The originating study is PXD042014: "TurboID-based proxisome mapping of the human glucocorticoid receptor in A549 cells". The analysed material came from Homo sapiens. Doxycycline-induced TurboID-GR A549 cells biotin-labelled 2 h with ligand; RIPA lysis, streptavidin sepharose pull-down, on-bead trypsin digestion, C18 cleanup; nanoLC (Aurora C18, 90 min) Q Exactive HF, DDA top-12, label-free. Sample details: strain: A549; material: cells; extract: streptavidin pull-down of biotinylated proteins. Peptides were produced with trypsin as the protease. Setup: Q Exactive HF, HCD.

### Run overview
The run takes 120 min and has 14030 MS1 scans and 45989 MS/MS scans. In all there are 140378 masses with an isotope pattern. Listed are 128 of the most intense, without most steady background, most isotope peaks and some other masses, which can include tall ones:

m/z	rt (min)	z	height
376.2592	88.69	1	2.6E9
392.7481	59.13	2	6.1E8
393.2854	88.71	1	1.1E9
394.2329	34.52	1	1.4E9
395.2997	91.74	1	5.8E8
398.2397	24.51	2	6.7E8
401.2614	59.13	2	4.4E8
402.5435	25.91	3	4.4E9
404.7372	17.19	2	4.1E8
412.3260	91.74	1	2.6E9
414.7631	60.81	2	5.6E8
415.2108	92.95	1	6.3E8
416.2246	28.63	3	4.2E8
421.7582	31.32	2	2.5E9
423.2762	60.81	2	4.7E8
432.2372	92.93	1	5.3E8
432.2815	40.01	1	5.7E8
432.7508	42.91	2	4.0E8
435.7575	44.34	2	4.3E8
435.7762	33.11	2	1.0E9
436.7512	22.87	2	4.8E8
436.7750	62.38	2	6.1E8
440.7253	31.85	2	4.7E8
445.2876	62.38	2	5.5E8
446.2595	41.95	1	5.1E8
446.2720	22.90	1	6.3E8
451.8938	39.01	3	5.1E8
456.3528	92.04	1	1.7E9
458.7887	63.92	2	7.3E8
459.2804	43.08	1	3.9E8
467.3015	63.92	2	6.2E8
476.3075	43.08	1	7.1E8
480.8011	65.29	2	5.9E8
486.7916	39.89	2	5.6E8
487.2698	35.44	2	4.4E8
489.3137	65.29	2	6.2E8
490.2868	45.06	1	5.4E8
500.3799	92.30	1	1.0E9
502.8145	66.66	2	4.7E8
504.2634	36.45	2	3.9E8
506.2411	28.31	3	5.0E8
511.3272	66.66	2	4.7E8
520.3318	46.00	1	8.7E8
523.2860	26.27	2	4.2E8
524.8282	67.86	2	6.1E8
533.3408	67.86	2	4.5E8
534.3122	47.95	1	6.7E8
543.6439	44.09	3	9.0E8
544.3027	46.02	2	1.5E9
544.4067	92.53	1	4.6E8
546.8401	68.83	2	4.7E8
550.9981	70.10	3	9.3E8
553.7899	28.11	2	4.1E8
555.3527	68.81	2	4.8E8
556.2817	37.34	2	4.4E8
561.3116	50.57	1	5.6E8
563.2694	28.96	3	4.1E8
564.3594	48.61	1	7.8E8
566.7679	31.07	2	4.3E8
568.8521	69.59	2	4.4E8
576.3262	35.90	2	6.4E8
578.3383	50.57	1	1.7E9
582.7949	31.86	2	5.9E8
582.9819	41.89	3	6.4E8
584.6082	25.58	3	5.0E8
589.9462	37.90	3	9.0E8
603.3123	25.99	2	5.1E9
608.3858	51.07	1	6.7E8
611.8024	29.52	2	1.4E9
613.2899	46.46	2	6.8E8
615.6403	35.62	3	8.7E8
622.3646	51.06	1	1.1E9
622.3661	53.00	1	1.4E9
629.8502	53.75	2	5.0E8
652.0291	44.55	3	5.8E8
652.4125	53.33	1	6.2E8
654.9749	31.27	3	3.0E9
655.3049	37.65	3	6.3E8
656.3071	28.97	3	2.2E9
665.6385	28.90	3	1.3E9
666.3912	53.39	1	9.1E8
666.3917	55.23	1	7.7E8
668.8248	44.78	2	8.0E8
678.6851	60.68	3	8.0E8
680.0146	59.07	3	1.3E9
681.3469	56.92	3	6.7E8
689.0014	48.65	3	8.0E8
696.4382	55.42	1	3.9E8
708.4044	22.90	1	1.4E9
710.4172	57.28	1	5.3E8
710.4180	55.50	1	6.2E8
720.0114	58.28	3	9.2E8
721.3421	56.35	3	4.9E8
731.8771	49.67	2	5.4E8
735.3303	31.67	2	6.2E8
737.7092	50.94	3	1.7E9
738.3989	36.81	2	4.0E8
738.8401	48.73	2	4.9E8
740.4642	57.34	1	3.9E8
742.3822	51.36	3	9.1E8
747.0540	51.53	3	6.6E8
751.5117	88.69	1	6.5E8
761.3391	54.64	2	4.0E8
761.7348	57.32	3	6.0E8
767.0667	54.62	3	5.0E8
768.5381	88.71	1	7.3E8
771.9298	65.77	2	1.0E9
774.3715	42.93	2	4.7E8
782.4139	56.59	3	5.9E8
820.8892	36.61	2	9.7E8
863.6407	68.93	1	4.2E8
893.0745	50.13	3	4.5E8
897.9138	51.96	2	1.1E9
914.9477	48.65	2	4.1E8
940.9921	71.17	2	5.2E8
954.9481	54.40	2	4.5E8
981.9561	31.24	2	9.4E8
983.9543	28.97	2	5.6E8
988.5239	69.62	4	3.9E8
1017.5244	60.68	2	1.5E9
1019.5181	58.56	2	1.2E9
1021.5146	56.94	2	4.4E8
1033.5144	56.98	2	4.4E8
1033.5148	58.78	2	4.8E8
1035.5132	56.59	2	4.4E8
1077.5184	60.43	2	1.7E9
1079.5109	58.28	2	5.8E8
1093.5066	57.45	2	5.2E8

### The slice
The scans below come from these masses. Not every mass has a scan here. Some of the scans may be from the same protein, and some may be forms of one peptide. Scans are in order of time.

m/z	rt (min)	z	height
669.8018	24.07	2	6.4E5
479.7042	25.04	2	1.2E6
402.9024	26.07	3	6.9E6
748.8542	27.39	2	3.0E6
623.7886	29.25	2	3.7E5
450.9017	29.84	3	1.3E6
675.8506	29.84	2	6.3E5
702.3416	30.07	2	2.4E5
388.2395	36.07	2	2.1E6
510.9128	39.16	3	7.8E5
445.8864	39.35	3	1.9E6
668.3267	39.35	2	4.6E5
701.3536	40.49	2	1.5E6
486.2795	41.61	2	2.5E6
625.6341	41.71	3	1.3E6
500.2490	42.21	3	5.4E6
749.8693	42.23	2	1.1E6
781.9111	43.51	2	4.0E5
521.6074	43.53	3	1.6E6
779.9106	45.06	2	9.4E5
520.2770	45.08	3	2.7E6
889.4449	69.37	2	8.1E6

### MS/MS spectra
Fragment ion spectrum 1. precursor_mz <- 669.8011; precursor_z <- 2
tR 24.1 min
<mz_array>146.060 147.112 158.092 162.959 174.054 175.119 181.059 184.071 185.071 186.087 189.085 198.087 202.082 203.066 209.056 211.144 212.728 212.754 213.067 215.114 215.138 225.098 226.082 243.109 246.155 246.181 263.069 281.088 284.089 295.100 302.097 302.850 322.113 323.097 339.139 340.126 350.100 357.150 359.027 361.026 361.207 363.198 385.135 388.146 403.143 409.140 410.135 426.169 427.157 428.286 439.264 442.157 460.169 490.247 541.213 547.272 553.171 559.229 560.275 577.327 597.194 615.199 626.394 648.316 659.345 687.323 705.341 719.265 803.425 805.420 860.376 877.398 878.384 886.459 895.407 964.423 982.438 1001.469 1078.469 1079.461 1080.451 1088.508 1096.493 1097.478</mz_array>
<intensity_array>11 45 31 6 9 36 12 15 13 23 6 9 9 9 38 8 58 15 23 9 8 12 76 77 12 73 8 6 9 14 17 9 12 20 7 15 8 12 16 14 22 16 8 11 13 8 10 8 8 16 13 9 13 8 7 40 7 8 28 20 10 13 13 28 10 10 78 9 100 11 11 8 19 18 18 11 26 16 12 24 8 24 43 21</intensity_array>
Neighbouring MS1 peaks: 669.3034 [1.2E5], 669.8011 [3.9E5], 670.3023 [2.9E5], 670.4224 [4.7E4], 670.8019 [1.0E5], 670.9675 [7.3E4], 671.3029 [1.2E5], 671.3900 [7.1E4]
Suggested sequence: NQNSW(+3.99)GTGEDVK
Confidence: very likely
Alternative assignments: none
Protein: Lamin-B1 (LMNB1, P20700)
Peak annotations: y1 +K = 147.112 | y2 +V = 246.181 | y3 +D = 361.207 | y4 +E = 490.247 | y5 +G = 547.272 | y6 +T = 648.316 | y7 +G = 705.341 | y8 +W(+3.99) = 895.407 | y9 +S = 982.438 | y10 +N = 1096.493 | b2 +NQ = 243.109 | b3 +N = 357.150 | y7-H2O = 687.323 | y8-H2O = 877.398 | y8-NH3 = 878.384 | y9-H2O = 964.423 | y10-H2O = 1078.469 | y10-NH3 = 1079.461 | b2-H2O = 225.098 | b2-NH3 = 226.082 | b3-H2O = 339.139 | b3-NH3 = 340.126 | b4-H2O = 426.169 | b4-NH3 = 427.157 | a2 = 215.114 | internal NS-H2O = 184.071 | internal NS = 202.082 | internal GED-H2O = 284.089 | internal GED = 302.097 | internal TGED = 403.143

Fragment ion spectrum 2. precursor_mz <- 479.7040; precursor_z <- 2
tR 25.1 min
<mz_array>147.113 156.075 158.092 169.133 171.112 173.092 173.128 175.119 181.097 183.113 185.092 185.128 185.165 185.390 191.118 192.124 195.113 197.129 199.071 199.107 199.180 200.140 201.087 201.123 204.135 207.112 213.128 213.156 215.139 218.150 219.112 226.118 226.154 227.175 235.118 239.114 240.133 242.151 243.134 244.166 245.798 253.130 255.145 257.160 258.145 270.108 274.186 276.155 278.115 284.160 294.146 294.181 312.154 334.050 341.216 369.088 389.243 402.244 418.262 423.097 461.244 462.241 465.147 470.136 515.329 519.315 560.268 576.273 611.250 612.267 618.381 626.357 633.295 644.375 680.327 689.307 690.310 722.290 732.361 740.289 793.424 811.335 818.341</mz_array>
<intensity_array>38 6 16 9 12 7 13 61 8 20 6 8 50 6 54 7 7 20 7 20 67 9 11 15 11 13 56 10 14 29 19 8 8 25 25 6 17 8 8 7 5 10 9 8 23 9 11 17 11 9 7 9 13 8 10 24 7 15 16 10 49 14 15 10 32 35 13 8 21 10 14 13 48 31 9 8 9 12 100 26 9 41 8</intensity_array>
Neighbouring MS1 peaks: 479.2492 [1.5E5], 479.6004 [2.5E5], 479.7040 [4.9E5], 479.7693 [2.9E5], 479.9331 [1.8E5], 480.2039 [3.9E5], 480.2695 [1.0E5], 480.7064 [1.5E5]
Suggested sequence: FAEC(+119.00)LEK
Confidence: very likely
Alternative assignments: none
Protein: Serine/arginine repetitive matrix protein 1 (SRRM1, Q8IYB3)
Peak annotations: y1 +K = 147.113 | y2 +E = 276.155 | y3 +L = 389.243 | y4 +C(+119.00) = 611.250 | y5 +E = 740.289 | y6 +A = 811.335 | b2 +FA = 219.112 | y2-H2O = 258.145 | y5-H2O = 722.290 | a2 = 191.118

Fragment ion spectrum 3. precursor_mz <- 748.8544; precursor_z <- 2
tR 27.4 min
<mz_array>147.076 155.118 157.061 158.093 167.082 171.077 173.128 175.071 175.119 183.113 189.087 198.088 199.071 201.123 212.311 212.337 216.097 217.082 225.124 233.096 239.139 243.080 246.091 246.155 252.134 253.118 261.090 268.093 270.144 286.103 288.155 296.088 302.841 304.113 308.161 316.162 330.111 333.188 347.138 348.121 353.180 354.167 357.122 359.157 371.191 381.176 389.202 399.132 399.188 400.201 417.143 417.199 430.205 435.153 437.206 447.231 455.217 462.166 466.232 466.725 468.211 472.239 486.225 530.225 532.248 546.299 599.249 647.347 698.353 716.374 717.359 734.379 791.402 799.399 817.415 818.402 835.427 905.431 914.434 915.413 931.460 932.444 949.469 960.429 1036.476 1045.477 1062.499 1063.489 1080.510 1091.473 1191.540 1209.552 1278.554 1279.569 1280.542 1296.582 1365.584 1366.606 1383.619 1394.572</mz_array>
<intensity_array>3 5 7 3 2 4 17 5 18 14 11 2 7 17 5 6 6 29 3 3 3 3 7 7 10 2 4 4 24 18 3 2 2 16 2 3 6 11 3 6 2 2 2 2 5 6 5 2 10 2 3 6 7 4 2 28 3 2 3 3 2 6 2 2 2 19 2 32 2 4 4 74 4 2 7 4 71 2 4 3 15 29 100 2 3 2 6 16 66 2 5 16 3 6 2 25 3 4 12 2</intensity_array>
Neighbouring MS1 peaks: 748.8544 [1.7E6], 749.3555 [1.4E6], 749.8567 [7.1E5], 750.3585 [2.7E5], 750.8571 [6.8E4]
Suggested sequence: LSSEMNTSTVNSAR
Confidence: near certain
Alternative assignments: none
Protein: Lamin-B1 (LMNB1, P20700)
Peak annotations: y1 +R = 175.119 | y2 +A = 246.155 | y3 +S = 333.188 | y4 +N = 447.231 | y5 +V = 546.299 | y6 +T = 647.347 | y7 +S = 734.379 | y8 +T = 835.427 | y9 +N = 949.469 | y10 +M = 1080.510 | y11 +E = 1209.552 | y12 +S = 1296.582 | y13 +S = 1383.619 | b2 +LS = 201.123 | b3 +S = 288.155 | b4 +E = 417.199 | y1-NH3 = 158.093 | y3-NH3 = 316.162 | y4-NH3 = 430.205 | y7-H2O = 716.374 | y7-NH3 = 717.359 | y8-H2O = 817.415 | y8-NH3 = 818.402 | y9-H2O = 931.460 | y9-NH3 = 932.444 | y9-H2O²⁺ = 466.232 | y9-NH3²⁺ = 466.725 | y10-H2O = 1062.499 | y10-NH3 = 1063.489 | y10-NH3²⁺ = 532.248 | y11-H2O = 1191.540 | y12-NH3 = 1279.569 | b2-H2O = 183.113 | b3-H2O = 270.144 | b4-H2O = 399.188 | b5-H2O = 530.225 | a2 = 173.128 | a4 = 389.202 | internal SS-CO = 147.076 | internal SS-H2O = 157.061 | internal TS-H2O = 171.077 | internal SS = 175.071 | internal TS = 189.087 | internal NT-H2O = 198.088 | internal SE-H2O = 199.071 | internal NT = 216.097 | internal SE = 217.082 | internal EM-CO = 233.096 | internal EM-H2O = 243.080 | internal MN = 246.091 | internal EM = 261.090 | internal SSE-H2O = 286.103 | internal SSE = 304.113 | internal SEM-H2O = 330.111 | internal MNT = 347.138 | internal SEM = 348.121 | internal SSEM = 435.153 | internal SEMN = 462.166

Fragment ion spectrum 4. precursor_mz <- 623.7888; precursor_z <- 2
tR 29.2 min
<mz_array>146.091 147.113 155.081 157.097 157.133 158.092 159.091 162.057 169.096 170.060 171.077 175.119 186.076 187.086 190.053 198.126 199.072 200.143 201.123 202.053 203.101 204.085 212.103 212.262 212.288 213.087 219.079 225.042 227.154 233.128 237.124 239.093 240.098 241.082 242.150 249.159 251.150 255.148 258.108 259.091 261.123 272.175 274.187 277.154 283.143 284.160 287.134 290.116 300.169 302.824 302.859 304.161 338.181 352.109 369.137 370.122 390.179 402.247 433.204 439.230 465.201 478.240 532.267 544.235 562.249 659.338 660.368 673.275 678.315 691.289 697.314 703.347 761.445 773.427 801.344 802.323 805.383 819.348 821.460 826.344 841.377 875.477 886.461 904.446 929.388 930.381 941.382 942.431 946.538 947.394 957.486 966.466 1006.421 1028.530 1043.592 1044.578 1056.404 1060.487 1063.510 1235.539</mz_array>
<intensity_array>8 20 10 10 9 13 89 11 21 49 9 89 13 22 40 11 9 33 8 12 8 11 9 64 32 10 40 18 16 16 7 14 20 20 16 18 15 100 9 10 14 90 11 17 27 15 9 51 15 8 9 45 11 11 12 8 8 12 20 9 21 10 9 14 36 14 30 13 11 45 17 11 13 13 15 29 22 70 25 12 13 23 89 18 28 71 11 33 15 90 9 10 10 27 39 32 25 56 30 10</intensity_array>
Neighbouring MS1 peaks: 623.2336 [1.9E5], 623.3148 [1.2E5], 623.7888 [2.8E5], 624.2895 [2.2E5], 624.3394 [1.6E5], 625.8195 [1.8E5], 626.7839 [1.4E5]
Suggested sequence: WLQQEEEER
Confidence: near certain
Alternative assignments: none
Protein: Inner centromere protein (INCENP, Q9NQS7)
Peak annotations: y1 +R = 175.119 | y2 +E = 304.161 | y3 +E = 433.204 | y4 +E = 562.249 | y5 +E = 691.289 | y6 +Q = 819.348 | y7 +Q = 947.394 | y8 +L = 1060.487 | b2 +WL = 300.169 | y1-NH3 = 158.092 | y2-NH3 = 287.134 | y4-H2O = 544.235 | y5-H2O = 673.275 | y6-H2O = 801.344 | y6-NH3 = 802.323 | y7-H2O = 929.388 | y7-NH3 = 930.381 | y7-H2O²⁺ = 465.201 | a2 = 272.175 | immonium W = 159.091

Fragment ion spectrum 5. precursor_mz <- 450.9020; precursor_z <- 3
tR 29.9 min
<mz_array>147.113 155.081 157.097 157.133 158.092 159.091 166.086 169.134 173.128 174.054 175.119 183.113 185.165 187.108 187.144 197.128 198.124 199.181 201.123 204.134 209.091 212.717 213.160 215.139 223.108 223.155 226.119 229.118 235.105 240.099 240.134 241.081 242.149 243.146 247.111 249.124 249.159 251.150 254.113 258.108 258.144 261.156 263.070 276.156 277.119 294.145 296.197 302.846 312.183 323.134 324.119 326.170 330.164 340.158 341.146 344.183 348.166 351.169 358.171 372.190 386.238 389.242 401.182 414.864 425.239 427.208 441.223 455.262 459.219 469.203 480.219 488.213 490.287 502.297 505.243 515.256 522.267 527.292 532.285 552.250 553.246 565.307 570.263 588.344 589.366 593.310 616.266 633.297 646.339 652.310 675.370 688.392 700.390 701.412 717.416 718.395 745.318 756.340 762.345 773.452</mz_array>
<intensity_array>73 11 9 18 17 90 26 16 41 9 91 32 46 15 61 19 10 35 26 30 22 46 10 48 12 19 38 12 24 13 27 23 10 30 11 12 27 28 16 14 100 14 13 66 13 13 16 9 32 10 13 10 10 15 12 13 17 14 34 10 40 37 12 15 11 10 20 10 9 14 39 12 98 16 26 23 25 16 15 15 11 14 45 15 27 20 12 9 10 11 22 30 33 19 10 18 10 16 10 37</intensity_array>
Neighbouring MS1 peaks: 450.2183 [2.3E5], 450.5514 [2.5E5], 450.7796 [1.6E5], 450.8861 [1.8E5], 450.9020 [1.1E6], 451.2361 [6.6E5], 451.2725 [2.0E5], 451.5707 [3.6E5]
Suggested sequence: NKDFQEVTLEK
Confidence: near certain
Alternative assignments: none
Protein: Cytosolic iron-sulfur assembly component 3 (CIAO3, Q9H6Q4) (or a close relative)
Peak annotations: y1 +K = 147.113 | y2 +E = 276.156 | y3 +L = 389.242 | y4 +T = 490.287 | y5 +V = 589.366 | y6 +E = 718.395 | b2 +NK = 243.146 | b3 +D = 358.171 | b4 +F = 505.243 | b5 +Q = 633.297 | b6 +E = 762.345 | y2-H2O = 258.144 | y6-H2O = 700.390 | b2-NH3 = 226.119 | b3-H2O = 340.158 | b3-NH3 = 341.146 | b4-NH3 = 488.213 | b5-NH3 = 616.266 | b6-NH3 = 745.318 | internal TLE-H2O = 326.170 | internal EVT = 330.164 | internal TLE = 344.183

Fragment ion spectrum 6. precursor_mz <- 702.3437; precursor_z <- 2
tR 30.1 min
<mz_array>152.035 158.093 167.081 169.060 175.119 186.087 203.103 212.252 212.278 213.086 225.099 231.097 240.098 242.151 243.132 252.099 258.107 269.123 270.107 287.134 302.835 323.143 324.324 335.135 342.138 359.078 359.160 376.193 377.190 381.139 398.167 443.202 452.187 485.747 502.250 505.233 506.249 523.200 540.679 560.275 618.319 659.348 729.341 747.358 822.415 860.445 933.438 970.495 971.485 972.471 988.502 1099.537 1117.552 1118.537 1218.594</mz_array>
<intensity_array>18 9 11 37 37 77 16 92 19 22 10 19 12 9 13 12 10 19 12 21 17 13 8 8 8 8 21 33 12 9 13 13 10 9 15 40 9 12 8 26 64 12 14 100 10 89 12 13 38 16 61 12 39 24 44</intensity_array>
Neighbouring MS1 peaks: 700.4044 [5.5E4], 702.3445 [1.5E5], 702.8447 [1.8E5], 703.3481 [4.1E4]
Suggested sequence: GQTEQLELENSR
Confidence: near certain
Alternative assignments: none
Protein: Sperm-associated antigen 5 (SPAG5, Q96R06)
Peak annotations: y1 +R = 175.119 | y3 +NS = 376.193 | y4 +E = 505.233 | y5 +L = 618.319 | y6 +E = 747.358 | y7 +L = 860.445 | y8 +Q = 988.502 | y9 +E = 1117.552 | y10 +T = 1218.594 | b2 +GQ = 186.087 | b3 +T = 287.134 | y8-H2O = 970.495 | y8-NH3 = 971.485 | y8-H2O²⁺ = 485.747 | y9-H2O = 1099.537 | b2-NH3 = 169.060 | b3-H2O = 269.123 | b3-NH3 = 270.107 | b4-H2O = 398.167 | a2 = 158.093 | internal TE-CO = 203.103 | internal TE-H2O = 213.086 | internal TE = 231.097 | internal EQ-H2O = 240.098 | internal QL = 242.151 | internal LE = 243.132 | internal EQ = 258.107

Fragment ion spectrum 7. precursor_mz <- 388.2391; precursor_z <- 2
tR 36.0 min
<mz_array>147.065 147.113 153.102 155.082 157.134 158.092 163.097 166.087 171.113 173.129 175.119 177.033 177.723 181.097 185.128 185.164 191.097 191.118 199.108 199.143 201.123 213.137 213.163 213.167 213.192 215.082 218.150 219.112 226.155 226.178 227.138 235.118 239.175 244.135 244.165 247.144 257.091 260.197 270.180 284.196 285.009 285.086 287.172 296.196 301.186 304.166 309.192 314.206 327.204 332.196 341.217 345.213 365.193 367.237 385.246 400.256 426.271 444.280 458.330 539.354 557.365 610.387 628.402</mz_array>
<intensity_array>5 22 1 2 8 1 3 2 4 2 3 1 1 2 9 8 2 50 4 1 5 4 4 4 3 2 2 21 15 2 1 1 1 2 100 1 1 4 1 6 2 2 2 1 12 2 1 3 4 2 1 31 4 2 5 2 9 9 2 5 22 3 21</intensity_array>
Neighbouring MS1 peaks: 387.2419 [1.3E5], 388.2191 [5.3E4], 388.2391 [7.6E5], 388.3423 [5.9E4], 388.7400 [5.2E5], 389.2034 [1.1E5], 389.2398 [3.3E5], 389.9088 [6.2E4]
Suggested sequence: FALVTPK
Confidence: near certain
Alternative assignments: none
Protein: E3 SUMO-protein ligase RanBP2 (RANBP2, P49792)
Peak annotations: y1 +K = 147.113 | y2 +P = 244.165 | y3 +T = 345.213 | y4 +V = 444.280 | y5 +L = 557.365 | y6 +A = 628.402 | b2 +FA = 219.112 | b3 +L = 332.196 | y2-H2O = 226.155 | y2-NH3 = 227.138 | y3-H2O = 327.204 | y4-H2O = 426.271 | y5-H2O = 539.354 | y5-H2O²⁺ = 270.180 | y6-H2O = 610.387 | a2 = 191.118 | internal AL-CO = 157.134 | internal TP-CO = 171.113 | internal VT-CO = 173.129 | internal TP-H2O = 181.097 | internal AL = 185.128 | internal TP = 199.108 | internal VT = 201.123 | internal ALV = 284.196 | internal LVT-H2O = 296.196 | internal LVT = 314.206 | internal ALVT = 385.246

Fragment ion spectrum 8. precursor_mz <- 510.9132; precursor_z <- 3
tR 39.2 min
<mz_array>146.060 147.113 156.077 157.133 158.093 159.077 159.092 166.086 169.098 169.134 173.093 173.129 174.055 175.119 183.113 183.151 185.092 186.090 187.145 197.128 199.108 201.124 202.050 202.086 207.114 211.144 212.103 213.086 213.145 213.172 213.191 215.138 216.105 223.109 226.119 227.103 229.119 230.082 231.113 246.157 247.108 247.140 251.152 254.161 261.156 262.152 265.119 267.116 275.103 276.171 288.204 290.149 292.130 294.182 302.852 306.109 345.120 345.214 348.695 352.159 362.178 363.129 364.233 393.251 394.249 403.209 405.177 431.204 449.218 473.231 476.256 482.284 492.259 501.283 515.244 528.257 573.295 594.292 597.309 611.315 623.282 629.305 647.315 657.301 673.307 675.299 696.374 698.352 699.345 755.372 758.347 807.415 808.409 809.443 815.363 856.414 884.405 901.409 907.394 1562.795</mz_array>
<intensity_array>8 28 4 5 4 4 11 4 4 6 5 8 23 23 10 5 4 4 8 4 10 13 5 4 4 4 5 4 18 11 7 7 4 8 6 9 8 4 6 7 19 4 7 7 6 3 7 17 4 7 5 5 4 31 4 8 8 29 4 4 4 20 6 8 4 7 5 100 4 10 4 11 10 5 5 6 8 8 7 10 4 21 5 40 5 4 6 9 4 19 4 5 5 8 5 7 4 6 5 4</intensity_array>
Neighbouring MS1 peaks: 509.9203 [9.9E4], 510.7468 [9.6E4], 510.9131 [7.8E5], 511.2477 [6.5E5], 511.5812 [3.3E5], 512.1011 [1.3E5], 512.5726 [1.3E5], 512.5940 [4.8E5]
Suggested sequence: EYRPETGSW(+31.99)VFK
Confidence: very likely
Alternative assignments: none
Protein: Nuclear pore complex protein Nup98-Nup96 (NUP98, P52948)
Peak annotations: y1 +K = 147.113 | y2 +F = 294.182 | y3 +V = 393.251 | y3²⁺ = 197.128 | y4 +W(+31.99) = 611.315 | y5 +S = 698.352 | y6 +G = 755.372 | y7 +T = 856.414 | b3 +EYR = 449.218 | b5 +PE = 675.299 | y2-H2O = 276.171 | y4-NH3 = 594.292 | b2-H2O = 275.103 | b3-H2O = 431.204 | b3-H2O²⁺ = 216.105 | b4-H2O = 528.257 | b5-H2O = 657.301 | b6-H2O = 758.347 | b7-H2O = 815.363 | a2 = 265.119 | a5 = 647.315 | internal GSW(+31.99)-H2O = 345.120 | internal GSW(+31.99) = 363.129 | internal SW(+31.99)V = 405.177 | immonium W = 159.092

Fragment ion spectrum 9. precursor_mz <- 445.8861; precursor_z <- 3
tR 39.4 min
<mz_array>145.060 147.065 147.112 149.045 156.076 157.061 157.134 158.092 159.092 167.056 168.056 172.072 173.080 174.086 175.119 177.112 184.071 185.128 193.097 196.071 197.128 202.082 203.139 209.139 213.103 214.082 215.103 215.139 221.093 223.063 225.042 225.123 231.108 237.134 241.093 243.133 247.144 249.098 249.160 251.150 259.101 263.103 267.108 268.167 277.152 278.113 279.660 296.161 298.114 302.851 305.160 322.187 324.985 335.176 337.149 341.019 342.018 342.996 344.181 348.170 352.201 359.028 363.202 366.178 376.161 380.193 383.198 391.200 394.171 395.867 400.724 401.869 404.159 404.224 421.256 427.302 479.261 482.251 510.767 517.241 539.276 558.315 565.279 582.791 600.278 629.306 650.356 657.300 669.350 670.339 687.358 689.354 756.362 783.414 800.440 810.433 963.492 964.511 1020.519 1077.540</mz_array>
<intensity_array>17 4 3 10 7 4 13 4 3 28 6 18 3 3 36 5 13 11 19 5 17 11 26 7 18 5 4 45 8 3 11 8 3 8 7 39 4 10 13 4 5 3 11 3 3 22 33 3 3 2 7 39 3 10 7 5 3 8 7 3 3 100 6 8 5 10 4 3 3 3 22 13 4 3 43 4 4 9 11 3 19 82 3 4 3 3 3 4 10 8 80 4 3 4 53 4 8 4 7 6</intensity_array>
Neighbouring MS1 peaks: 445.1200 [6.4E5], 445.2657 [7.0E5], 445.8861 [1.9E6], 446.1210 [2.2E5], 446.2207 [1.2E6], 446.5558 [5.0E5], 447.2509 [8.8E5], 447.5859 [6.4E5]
Suggested sequence: GGGSGGYLEHVFR
Confidence: near certain
Alternative assignments: none
Protein: Cytosolic iron-sulfur assembly component 3 (CIAO3, Q9H6Q4)
Peak annotations: y1 +R = 175.119 | y2 +F = 322.187 | y3 +V = 421.256 | y4 +H = 558.315 | y4²⁺ = 279.660 | y5 +E = 687.358 | y5²⁺ = 344.181 | y6 +L = 800.440 | y6²⁺ = 400.724 | y7 +Y = 963.492 | y7²⁺ = 482.251 | y8 +G = 1020.519 | y8²⁺ = 510.767 | y9 +G = 1077.540 | y9²⁺ = 539.276 | y10²⁺ +S = 582.791 | b3 +GGG = 172.072 | b4 +S = 259.101 | y1-NH3 = 158.092 | y2-NH3 = 305.160 | y3-NH3 = 404.224 | y5-H2O = 669.350 | y5-NH3 = 670.339 | y5-H2O²⁺ = 335.176 | y6-NH3 = 783.414 | b4-H2O = 241.093 | b5-H2O = 298.114 | a4 = 231.108 | internal GS = 145.060 | internal GGS-H2O = 184.071 | internal GY-CO = 193.097 | internal GGS = 202.082 | internal HV-CO = 209.139 | internal LE-CO = 215.139 | internal GY = 221.093 | internal LE-H2O = 225.123 | internal HV = 237.134 | internal LE = 243.133 | internal VF = 247.144 | internal EH-H2O = 249.098 | internal YL-CO = 249.160 | internal EH = 267.108 | internal YL = 277.152 | internal GGY = 278.113 | internal EHV = 366.178 | internal LEH = 380.193 | internal GGYL = 391.200 | internal LEHV = 479.261

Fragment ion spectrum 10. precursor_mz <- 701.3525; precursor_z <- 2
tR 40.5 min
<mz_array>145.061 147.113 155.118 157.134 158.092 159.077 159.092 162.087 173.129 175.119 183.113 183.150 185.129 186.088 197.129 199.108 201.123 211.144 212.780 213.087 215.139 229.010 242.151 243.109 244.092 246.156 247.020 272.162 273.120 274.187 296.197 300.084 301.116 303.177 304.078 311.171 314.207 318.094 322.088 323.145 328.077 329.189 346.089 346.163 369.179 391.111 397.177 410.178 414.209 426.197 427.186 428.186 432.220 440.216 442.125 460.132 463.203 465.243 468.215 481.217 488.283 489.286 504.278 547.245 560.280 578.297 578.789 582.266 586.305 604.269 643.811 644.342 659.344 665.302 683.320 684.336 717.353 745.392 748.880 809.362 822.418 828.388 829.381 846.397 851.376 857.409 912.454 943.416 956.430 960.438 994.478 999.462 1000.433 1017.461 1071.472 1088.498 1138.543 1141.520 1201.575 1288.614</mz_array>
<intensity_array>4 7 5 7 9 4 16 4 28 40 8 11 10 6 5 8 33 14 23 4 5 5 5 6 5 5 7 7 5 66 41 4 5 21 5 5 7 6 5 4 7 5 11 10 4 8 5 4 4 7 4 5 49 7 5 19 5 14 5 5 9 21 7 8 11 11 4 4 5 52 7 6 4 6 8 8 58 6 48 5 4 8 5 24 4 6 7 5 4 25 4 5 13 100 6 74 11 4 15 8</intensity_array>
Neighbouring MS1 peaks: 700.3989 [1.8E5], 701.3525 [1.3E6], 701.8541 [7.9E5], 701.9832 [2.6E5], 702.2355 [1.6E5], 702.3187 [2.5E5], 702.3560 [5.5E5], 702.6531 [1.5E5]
Suggested sequence: LSLAGNELGDEGAR
Confidence: near certain
Alternative assignments: none
Protein: Ribonuclease inhibitor (RNH1, P13489)
Peak annotations: y1 +R = 175.119 | y2 +A = 246.156 | y3 +G = 303.177 | y4 +E = 432.220 | y5 +D = 547.245 | y6 +G = 604.269 | y7 +L = 717.353 | y8 +E = 846.397 | y9 +N = 960.438 | y10 +G = 1017.461 | y11 +A = 1088.498 | y12 +L = 1201.575 | y13 +S = 1288.614 | b2 +LS = 201.123 | b3 +L = 314.207 | y1-NH3 = 158.092 | y4-H2O = 414.209 | y8-H2O = 828.388 | y9-NH3 = 943.416 | y10-NH3 = 1000.433 | y11-NH3 = 1071.472 | b2-H2O = 183.113 | b3-H2O = 296.197 | b12-H2O = 1138.543 | a2 = 173.129 | internal LA-CO = 157.134 | internal LA = 185.129 | internal LAG = 242.151 | internal AGN = 243.109 | internal NE = 244.092 | internal SLA = 272.162 | internal GNE = 301.116

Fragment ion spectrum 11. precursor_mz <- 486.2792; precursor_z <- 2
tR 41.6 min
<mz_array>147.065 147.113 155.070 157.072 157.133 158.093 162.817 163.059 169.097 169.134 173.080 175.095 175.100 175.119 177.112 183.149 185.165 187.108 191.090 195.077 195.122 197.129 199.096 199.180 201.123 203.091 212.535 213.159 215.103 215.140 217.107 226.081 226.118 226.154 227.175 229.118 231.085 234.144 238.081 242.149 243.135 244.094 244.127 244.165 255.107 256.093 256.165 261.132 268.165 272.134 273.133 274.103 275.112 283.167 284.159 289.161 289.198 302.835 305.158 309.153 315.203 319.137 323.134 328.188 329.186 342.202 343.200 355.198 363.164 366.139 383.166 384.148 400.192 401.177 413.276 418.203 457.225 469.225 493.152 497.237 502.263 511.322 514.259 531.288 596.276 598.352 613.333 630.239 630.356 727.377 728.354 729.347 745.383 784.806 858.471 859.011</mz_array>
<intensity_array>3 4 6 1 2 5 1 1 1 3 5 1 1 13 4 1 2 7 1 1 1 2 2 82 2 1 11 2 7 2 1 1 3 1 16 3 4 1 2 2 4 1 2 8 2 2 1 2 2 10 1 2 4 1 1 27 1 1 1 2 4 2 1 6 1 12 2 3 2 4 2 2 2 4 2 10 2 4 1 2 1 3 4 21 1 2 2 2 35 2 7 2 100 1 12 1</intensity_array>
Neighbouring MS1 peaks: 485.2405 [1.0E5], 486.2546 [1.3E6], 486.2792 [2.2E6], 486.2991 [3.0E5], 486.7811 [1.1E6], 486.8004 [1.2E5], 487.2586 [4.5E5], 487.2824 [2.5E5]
Suggested sequence: LIDVLENR
Confidence: near certain
Alternative assignments: none
Protein: Probable ATP-dependent RNA helicase DDX23 (DDX23, Q9BUQ8)
Peak annotations: y1 +R = 175.119 | y2 +N = 289.161 | y3 +E = 418.203 | y4 +L = 531.288 | y5 +V = 630.356 | y6 +D = 745.383 | y7 +I = 858.471 | b2 +LI = 227.175 | b3 +D = 342.202 | y1-NH3 = 158.093 | y2-NH3 = 272.134 | y3-H2O = 400.192 | y3-NH3 = 401.177 | y4-NH3 = 514.259 | y5-NH3 = 613.333 | y6-H2O = 727.377 | y6-NH3 = 728.354 | a2 = 199.180 | internal VL-CO = 185.165 | internal DV-CO = 187.108 | internal ID-CO = 201.123 | internal VL = 213.159 | internal DV = 215.103 | internal LE-CO = 215.140 | internal EN-H2O = 226.081 | internal ID = 229.118 | internal LE = 243.135 | internal EN = 244.094 | internal IDV = 328.188 | internal DVLE = 457.225

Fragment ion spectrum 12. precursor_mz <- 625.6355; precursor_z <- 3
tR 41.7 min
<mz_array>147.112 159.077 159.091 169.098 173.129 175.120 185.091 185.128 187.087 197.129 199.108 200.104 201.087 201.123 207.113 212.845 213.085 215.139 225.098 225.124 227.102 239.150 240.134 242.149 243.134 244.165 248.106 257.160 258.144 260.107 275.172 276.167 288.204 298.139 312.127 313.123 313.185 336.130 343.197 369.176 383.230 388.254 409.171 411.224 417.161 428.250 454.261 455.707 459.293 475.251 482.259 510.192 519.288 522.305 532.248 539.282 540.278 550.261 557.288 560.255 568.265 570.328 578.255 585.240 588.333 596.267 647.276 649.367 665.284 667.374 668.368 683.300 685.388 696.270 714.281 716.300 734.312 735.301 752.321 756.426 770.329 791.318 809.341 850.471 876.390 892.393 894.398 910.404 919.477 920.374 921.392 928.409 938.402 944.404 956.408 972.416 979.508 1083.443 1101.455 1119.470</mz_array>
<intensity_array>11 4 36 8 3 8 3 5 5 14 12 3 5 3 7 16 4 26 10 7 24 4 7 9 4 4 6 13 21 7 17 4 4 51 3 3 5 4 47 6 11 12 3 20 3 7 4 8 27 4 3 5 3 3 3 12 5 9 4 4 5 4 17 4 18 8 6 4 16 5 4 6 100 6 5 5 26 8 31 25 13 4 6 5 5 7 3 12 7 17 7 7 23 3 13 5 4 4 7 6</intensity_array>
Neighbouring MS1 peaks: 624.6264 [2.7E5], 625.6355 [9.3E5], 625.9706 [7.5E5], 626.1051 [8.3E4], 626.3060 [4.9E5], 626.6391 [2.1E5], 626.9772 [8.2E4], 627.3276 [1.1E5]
Suggested sequence: ELESHSSWYAPEALQK
Confidence: near certain
Alternative assignments: none
Protein: Stromal interaction molecule 1 (STIM1, Q13586)
Peak annotations: y1 +K = 147.112 | y2 +Q = 275.172 | y3 +L = 388.254 | y4 +A = 459.293 | y5 +E = 588.333 | y6 +P = 685.388 | y6²⁺ = 343.197 | y7 +A = 756.426 | y8 +Y = 919.477 | b2 +EL = 243.134 | b5 +ESH = 596.267 | b6 +S = 683.300 | b7 +S = 770.329 | b8 +W = 956.408 | b9 +Y = 1119.470 | y2-H2O = 257.160 | y2-NH3 = 258.144 | y5-H2O = 570.328 | y6-H2O = 667.374 | y6-NH3 = 668.368 | b2-H2O = 225.124 | b5-H2O = 578.255 | b6-H2O = 665.284 | b7-H2O = 752.321 | b8-H2O = 938.402 | b9-H2O = 1101.455 | a2 = 215.139 | a8 = 928.409 | internal AP = 169.098 | internal AL = 185.128 | internal PE-CO = 199.108 | internal EA = 201.087 | internal SH = 225.098 | internal PE = 227.102 | internal LQ = 242.149 | internal APE = 298.139 | internal ALQ = 313.185 | internal APEA = 369.176 | internal PEAL = 411.224 | internal PEALQ = 539.282 | immonium W = 159.091

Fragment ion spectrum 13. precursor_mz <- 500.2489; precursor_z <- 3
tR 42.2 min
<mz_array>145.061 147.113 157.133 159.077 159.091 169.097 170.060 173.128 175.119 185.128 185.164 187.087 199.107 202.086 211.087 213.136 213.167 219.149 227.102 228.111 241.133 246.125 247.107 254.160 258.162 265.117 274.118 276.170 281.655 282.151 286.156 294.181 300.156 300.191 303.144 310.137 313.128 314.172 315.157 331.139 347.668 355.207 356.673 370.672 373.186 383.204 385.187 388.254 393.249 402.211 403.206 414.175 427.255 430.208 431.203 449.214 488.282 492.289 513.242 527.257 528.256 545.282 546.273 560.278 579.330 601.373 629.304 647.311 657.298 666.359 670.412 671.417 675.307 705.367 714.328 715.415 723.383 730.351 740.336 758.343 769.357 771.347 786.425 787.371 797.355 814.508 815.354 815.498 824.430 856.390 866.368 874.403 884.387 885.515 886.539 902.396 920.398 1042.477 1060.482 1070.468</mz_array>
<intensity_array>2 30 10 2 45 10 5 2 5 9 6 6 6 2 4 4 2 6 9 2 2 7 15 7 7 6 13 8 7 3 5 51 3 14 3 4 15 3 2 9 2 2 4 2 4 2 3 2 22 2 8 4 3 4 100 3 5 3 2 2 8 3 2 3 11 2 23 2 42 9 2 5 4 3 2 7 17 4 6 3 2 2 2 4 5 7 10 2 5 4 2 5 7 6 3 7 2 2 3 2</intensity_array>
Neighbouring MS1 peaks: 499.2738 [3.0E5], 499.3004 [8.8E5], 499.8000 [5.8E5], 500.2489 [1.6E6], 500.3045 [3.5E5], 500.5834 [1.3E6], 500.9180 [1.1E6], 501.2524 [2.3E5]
Compared with scan 8, the neutral mass is about 31.99 Da lighter. Shared peaks include that scan's b3, b5, y1, y2 and y3. Moved by the same mass: scan 8's y4 to 579.330, y5 to 666.359, y6 to 723.383, y7 to 824.430.
Suggested sequence: EYRPETGSWVFK
Confidence: near certain
Alternative assignments: none
Protein: Nuclear pore complex protein Nup98-Nup96 (NUP98, P52948)
Peak annotations: y1 +K = 147.113 | y2 +F = 294.181 | y3 +V = 393.249 | y4 +W = 579.330 | y5 +S = 666.359 | y6 +G = 723.383 | y7 +T = 824.430 | b3 +EYR = 449.214 | b5 +PE = 675.307 | y2-H2O = 276.170 | y4-NH3²⁺ = 281.655 | y6-H2O = 705.367 | b3-H2O = 431.203 | b4-H2O = 528.256 | b5-H2O = 657.298 | b6-H2O = 758.343 | b8-H2O = 902.396 | a2 = 265.117 | a5 = 647.311 | internal GS = 145.061 | internal TG = 159.077 | internal PE-CO = 199.107 | internal PE = 227.102 | internal SW-CO = 246.125 | internal RP = 254.160 | internal SW = 274.118 | internal WV = 286.156 | internal GSW-H2O = 313.128 | internal GSW = 331.139 | internal SWV = 373.186 | internal RPE = 383.204 | internal GSWV = 430.208 | immonium W = 159.091

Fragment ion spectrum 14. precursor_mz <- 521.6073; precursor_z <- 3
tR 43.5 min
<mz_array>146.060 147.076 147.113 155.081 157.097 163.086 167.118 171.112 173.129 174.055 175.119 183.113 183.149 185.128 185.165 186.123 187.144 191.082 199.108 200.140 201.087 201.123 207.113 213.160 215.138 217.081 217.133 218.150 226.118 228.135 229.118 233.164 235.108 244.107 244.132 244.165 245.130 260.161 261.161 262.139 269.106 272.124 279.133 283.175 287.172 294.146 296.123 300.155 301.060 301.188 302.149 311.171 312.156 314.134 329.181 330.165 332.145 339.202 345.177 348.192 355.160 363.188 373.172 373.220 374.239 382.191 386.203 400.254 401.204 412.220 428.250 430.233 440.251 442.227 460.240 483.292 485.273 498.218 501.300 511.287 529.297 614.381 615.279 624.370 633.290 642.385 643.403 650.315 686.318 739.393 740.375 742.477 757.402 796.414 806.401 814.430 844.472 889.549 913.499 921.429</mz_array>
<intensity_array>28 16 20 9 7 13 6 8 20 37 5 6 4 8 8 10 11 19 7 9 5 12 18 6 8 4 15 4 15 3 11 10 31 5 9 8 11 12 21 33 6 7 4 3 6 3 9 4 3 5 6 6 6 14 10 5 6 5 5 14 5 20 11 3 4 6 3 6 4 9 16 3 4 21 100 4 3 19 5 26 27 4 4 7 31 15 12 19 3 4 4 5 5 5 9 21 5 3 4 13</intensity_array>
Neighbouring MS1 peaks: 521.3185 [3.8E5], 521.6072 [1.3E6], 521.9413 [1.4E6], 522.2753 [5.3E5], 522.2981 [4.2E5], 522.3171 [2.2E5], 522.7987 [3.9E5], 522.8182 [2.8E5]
Suggested sequence: KAEVTLDGVW(+3.99)PTDK
Confidence: very likely
Alternative assignments: none
Protein: Nuclear pore complex protein Nup98-Nup96 (NUP98, P52948)
Peak annotations: y1 +K = 147.113 | y2 +D = 262.139 | y3 +T = 363.188 | y4 +P = 460.240 | y5 +W(+3.99) = 650.315 | y7 +GV = 806.401 | y8 +D = 921.429 | b2 +KA = 200.140 | b3 +E = 329.181 | b4 +V = 428.250 | b5 +T = 529.297 | b6 +L = 642.385 | b7 +D = 757.402 | b8 +G = 814.430 | b9 +V = 913.499 | y3-H2O = 345.177 | y4-H2O = 442.227 | y5-NH3 = 633.290 | b2-NH3 = 183.113 | b3-H2O = 311.171 | b3-NH3 = 312.156 | b5-H2O = 511.287 | b6-H2O = 624.370 | b7-H2O = 739.393 | b7-NH3 = 740.375 | b8-H2O = 796.414 | a3 = 301.188 | a4 = 400.254 | a5 = 501.300 | internal GV = 157.097 | internal PT-CO = 171.112 | internal VT-CO = 173.129 | internal TL-CO = 187.144 | internal PT = 199.108 | internal AE = 201.087 | internal VT = 201.123 | internal TL = 215.138 | internal TD = 217.081 | internal EV = 229.118 | internal DGV = 272.124 | internal PTD-H2O = 296.123 | internal AEV = 300.155 | internal PTD = 314.134 | internal EVT = 330.165 | internal AEVT = 401.204

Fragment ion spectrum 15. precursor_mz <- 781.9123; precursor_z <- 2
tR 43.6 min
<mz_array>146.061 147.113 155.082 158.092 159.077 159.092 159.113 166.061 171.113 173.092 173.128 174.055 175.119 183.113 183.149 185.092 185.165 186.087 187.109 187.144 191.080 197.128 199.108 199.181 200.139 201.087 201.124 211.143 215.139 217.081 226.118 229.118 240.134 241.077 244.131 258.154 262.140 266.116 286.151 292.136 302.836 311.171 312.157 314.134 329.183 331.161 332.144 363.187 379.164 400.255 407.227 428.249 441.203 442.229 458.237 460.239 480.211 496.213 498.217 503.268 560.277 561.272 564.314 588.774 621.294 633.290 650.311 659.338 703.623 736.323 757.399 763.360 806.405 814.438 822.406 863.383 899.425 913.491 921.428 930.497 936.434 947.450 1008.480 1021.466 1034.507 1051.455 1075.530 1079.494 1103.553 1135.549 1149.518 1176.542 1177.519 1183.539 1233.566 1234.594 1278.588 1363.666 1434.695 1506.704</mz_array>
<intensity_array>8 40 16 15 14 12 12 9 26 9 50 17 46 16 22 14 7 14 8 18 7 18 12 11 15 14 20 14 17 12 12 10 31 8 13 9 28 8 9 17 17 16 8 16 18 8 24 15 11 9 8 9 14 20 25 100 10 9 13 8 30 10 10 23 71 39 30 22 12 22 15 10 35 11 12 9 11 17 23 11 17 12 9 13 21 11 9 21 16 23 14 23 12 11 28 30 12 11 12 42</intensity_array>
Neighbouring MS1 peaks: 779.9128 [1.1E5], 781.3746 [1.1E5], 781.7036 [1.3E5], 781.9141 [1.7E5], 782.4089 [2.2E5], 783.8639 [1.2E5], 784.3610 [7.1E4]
The same neutral mass as scan 14, in a different charge state and at about the same time. Recurring here: scan 14's b9, y1, y2, y3, y4, y5, y7 and y8.
Suggested sequence: KAEVTLDGVW(+3.99)PTDK
Confidence: very likely
Alternative assignments: none
Protein: Nuclear pore complex protein Nup98-Nup96 (NUP98, P52948)
Peak annotations: y1 +K = 147.113 | y2 +D = 262.140 | y3 +T = 363.187 | y4 +P = 460.239 | y5 +W(+3.99) = 650.311 | y7 +GV = 806.405 | y8 +D = 921.428 | y9 +L = 1034.507 | y10 +T = 1135.549 | y12 +EV = 1363.666 | y13 +A = 1434.695 | b2 +KA = 200.139 | b3 +E = 329.183 | b4 +V = 428.249 | b7 +TLD = 757.399 | b8 +G = 814.438 | b9 +V = 913.491 | b10 +W(+3.99) = 1103.553 | y2-H2O = 244.131 | y4-H2O = 442.229 | y5-NH3 = 633.290 | b2-NH3 = 183.113 | b3-H2O = 311.171 | b3-NH3 = 312.157 | a4 = 400.255 | internal PTD = 314.134 | immonium W = 159.092

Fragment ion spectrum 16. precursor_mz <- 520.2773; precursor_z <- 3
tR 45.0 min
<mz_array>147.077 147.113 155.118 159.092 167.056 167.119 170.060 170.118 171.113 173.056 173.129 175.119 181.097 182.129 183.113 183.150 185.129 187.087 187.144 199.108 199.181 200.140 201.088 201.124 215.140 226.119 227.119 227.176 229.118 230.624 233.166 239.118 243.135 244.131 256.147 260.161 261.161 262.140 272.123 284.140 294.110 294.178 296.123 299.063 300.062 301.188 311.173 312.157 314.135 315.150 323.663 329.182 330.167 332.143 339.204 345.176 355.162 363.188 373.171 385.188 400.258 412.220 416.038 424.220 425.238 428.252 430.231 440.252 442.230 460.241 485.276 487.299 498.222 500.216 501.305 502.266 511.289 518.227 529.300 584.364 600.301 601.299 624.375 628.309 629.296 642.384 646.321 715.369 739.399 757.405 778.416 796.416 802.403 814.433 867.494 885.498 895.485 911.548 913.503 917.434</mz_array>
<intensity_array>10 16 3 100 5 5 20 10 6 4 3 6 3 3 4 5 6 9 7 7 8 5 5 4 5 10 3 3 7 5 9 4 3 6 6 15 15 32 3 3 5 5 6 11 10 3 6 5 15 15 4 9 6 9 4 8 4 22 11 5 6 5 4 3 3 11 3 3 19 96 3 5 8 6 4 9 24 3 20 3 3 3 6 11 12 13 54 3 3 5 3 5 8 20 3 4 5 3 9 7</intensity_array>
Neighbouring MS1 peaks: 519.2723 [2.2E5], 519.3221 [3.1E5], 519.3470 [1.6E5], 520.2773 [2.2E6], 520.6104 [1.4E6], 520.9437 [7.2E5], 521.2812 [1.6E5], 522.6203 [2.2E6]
Against scan 14, this peptide measures about 3.99 Da lighter. Recurring here: scan 14's b6, b7, b8, b9, y1, y2, y3 and y4. Moved by the same mass: scan 14's y5 to 646.321, y8 to 917.434.
Suggested sequence: KAEVTLDGVWPTDK
Confidence: near certain
Alternative assignments: none
Protein: Nuclear pore complex protein Nup98-Nup96 (NUP98, P52948)
Peak annotations: y1 +K = 147.113 | y2 +D = 262.140 | y3 +T = 363.188 | y4 +P = 460.241 | y4²⁺ = 230.624 | y5 +W = 646.321 | y5²⁺ = 323.663 | y8 +DGV = 917.434 | b2 +KA = 200.140 | b3 +E = 329.182 | b4 +V = 428.252 | b5 +T = 529.300 | b6 +L = 642.384 | b7 +D = 757.405 | b8 +G = 814.433 | b9 +V = 913.503 | y2-H2O = 244.131 | y3-H2O = 345.176 | y4-H2O = 442.230 | y5-H2O = 628.309 | y5-NH3 = 629.296 | y5-NH3²⁺ = 315.150 | b2-H2O = 182.129 | b2-NH3 = 183.113 | b3-H2O = 311.173 | b3-NH3 = 312.157 | b5-H2O = 511.289 | b5-H2O²⁺ = 256.147 | b6-H2O = 624.375 | b7-H2O = 739.399 | b8-H2O = 796.416 | b9-H2O = 895.485 | a3 = 301.188 | a4 = 400.258 | a5 = 501.305 | internal PT-CO = 171.113 | internal DG = 173.056 | internal VT-CO = 173.129 | internal PT-H2O = 181.097 | internal TL-CO = 187.144 | internal PT = 199.108 | internal AE = 201.088 | internal VT = 201.124 | internal TL = 215.140 | internal EV = 229.118 | internal DGV = 272.123 | internal WP = 284.140 | internal PTD-H2O = 296.123 | internal PTD = 314.135 | internal EVT = 330.167 | internal WPT = 385.188 | internal WPTD = 500.216 | immonium W = 159.092

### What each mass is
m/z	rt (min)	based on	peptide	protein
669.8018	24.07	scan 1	NQNSW(+3.99)GTGEDVK	LMNB1
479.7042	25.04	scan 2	FAEC(+119.00)LEK	SRRM1
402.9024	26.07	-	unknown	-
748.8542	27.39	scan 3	LSSEMNTSTVNSAR	LMNB1
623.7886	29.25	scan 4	WLQQEEEER	INCENP
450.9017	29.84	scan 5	NKDFQEVTLEK	CIAO3 (or a close relative)
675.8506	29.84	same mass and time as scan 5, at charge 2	NKDFQEVTLEK	CIAO3 (or a close relative)
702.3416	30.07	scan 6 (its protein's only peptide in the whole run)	GQTEQLELENSR	SPAG5 (rests on one peptide)
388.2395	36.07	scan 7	FALVTPK	RANBP2
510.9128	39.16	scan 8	EYRPETGSW(+31.99)VFK	NUP98
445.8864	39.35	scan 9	GGGSGGYLEHVFR	CIAO3
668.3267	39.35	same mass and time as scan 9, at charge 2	GGGSGGYLEHVFR	CIAO3
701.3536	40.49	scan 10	LSLAGNELGDEGAR	RNH1
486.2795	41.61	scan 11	LIDVLENR	DDX23
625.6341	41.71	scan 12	ELESHSSWYAPEALQK	STIM1
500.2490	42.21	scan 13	EYRPETGSWVFK	NUP98
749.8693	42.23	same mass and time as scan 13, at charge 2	EYRPETGSWVFK	NUP98
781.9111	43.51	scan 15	KAEVTLDGVW(+3.99)PTDK	NUP98
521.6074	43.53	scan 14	KAEVTLDGVW(+3.99)PTDK	NUP98
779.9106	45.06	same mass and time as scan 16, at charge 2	KAEVTLDGVWPTDK	NUP98
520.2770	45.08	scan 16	KAEVTLDGVWPTDK	NUP98
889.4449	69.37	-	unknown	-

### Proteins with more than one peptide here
- Scans 1 and 3: 2 peptides of Lamin-B1 (LMNB1, P20700). These scans cover residues 277-290 and 517-528 of its 586 residues.
- Scans 5 and 9: 2 peptides of Cytosolic iron-sulfur assembly component 3 (CIAO3, Q9H6Q4). These scans cover residues 313-325 and 346-356 of its 476 residues. 1 of the peptides could also come from a close relative.
- Scans 8, 13, 14, 15 and 16: 2 peptides of Nuclear pore complex protein Nup98-Nup96 (NUP98, P52948). These scans cover residues 818-831 and 865-876 of its 1817 residues.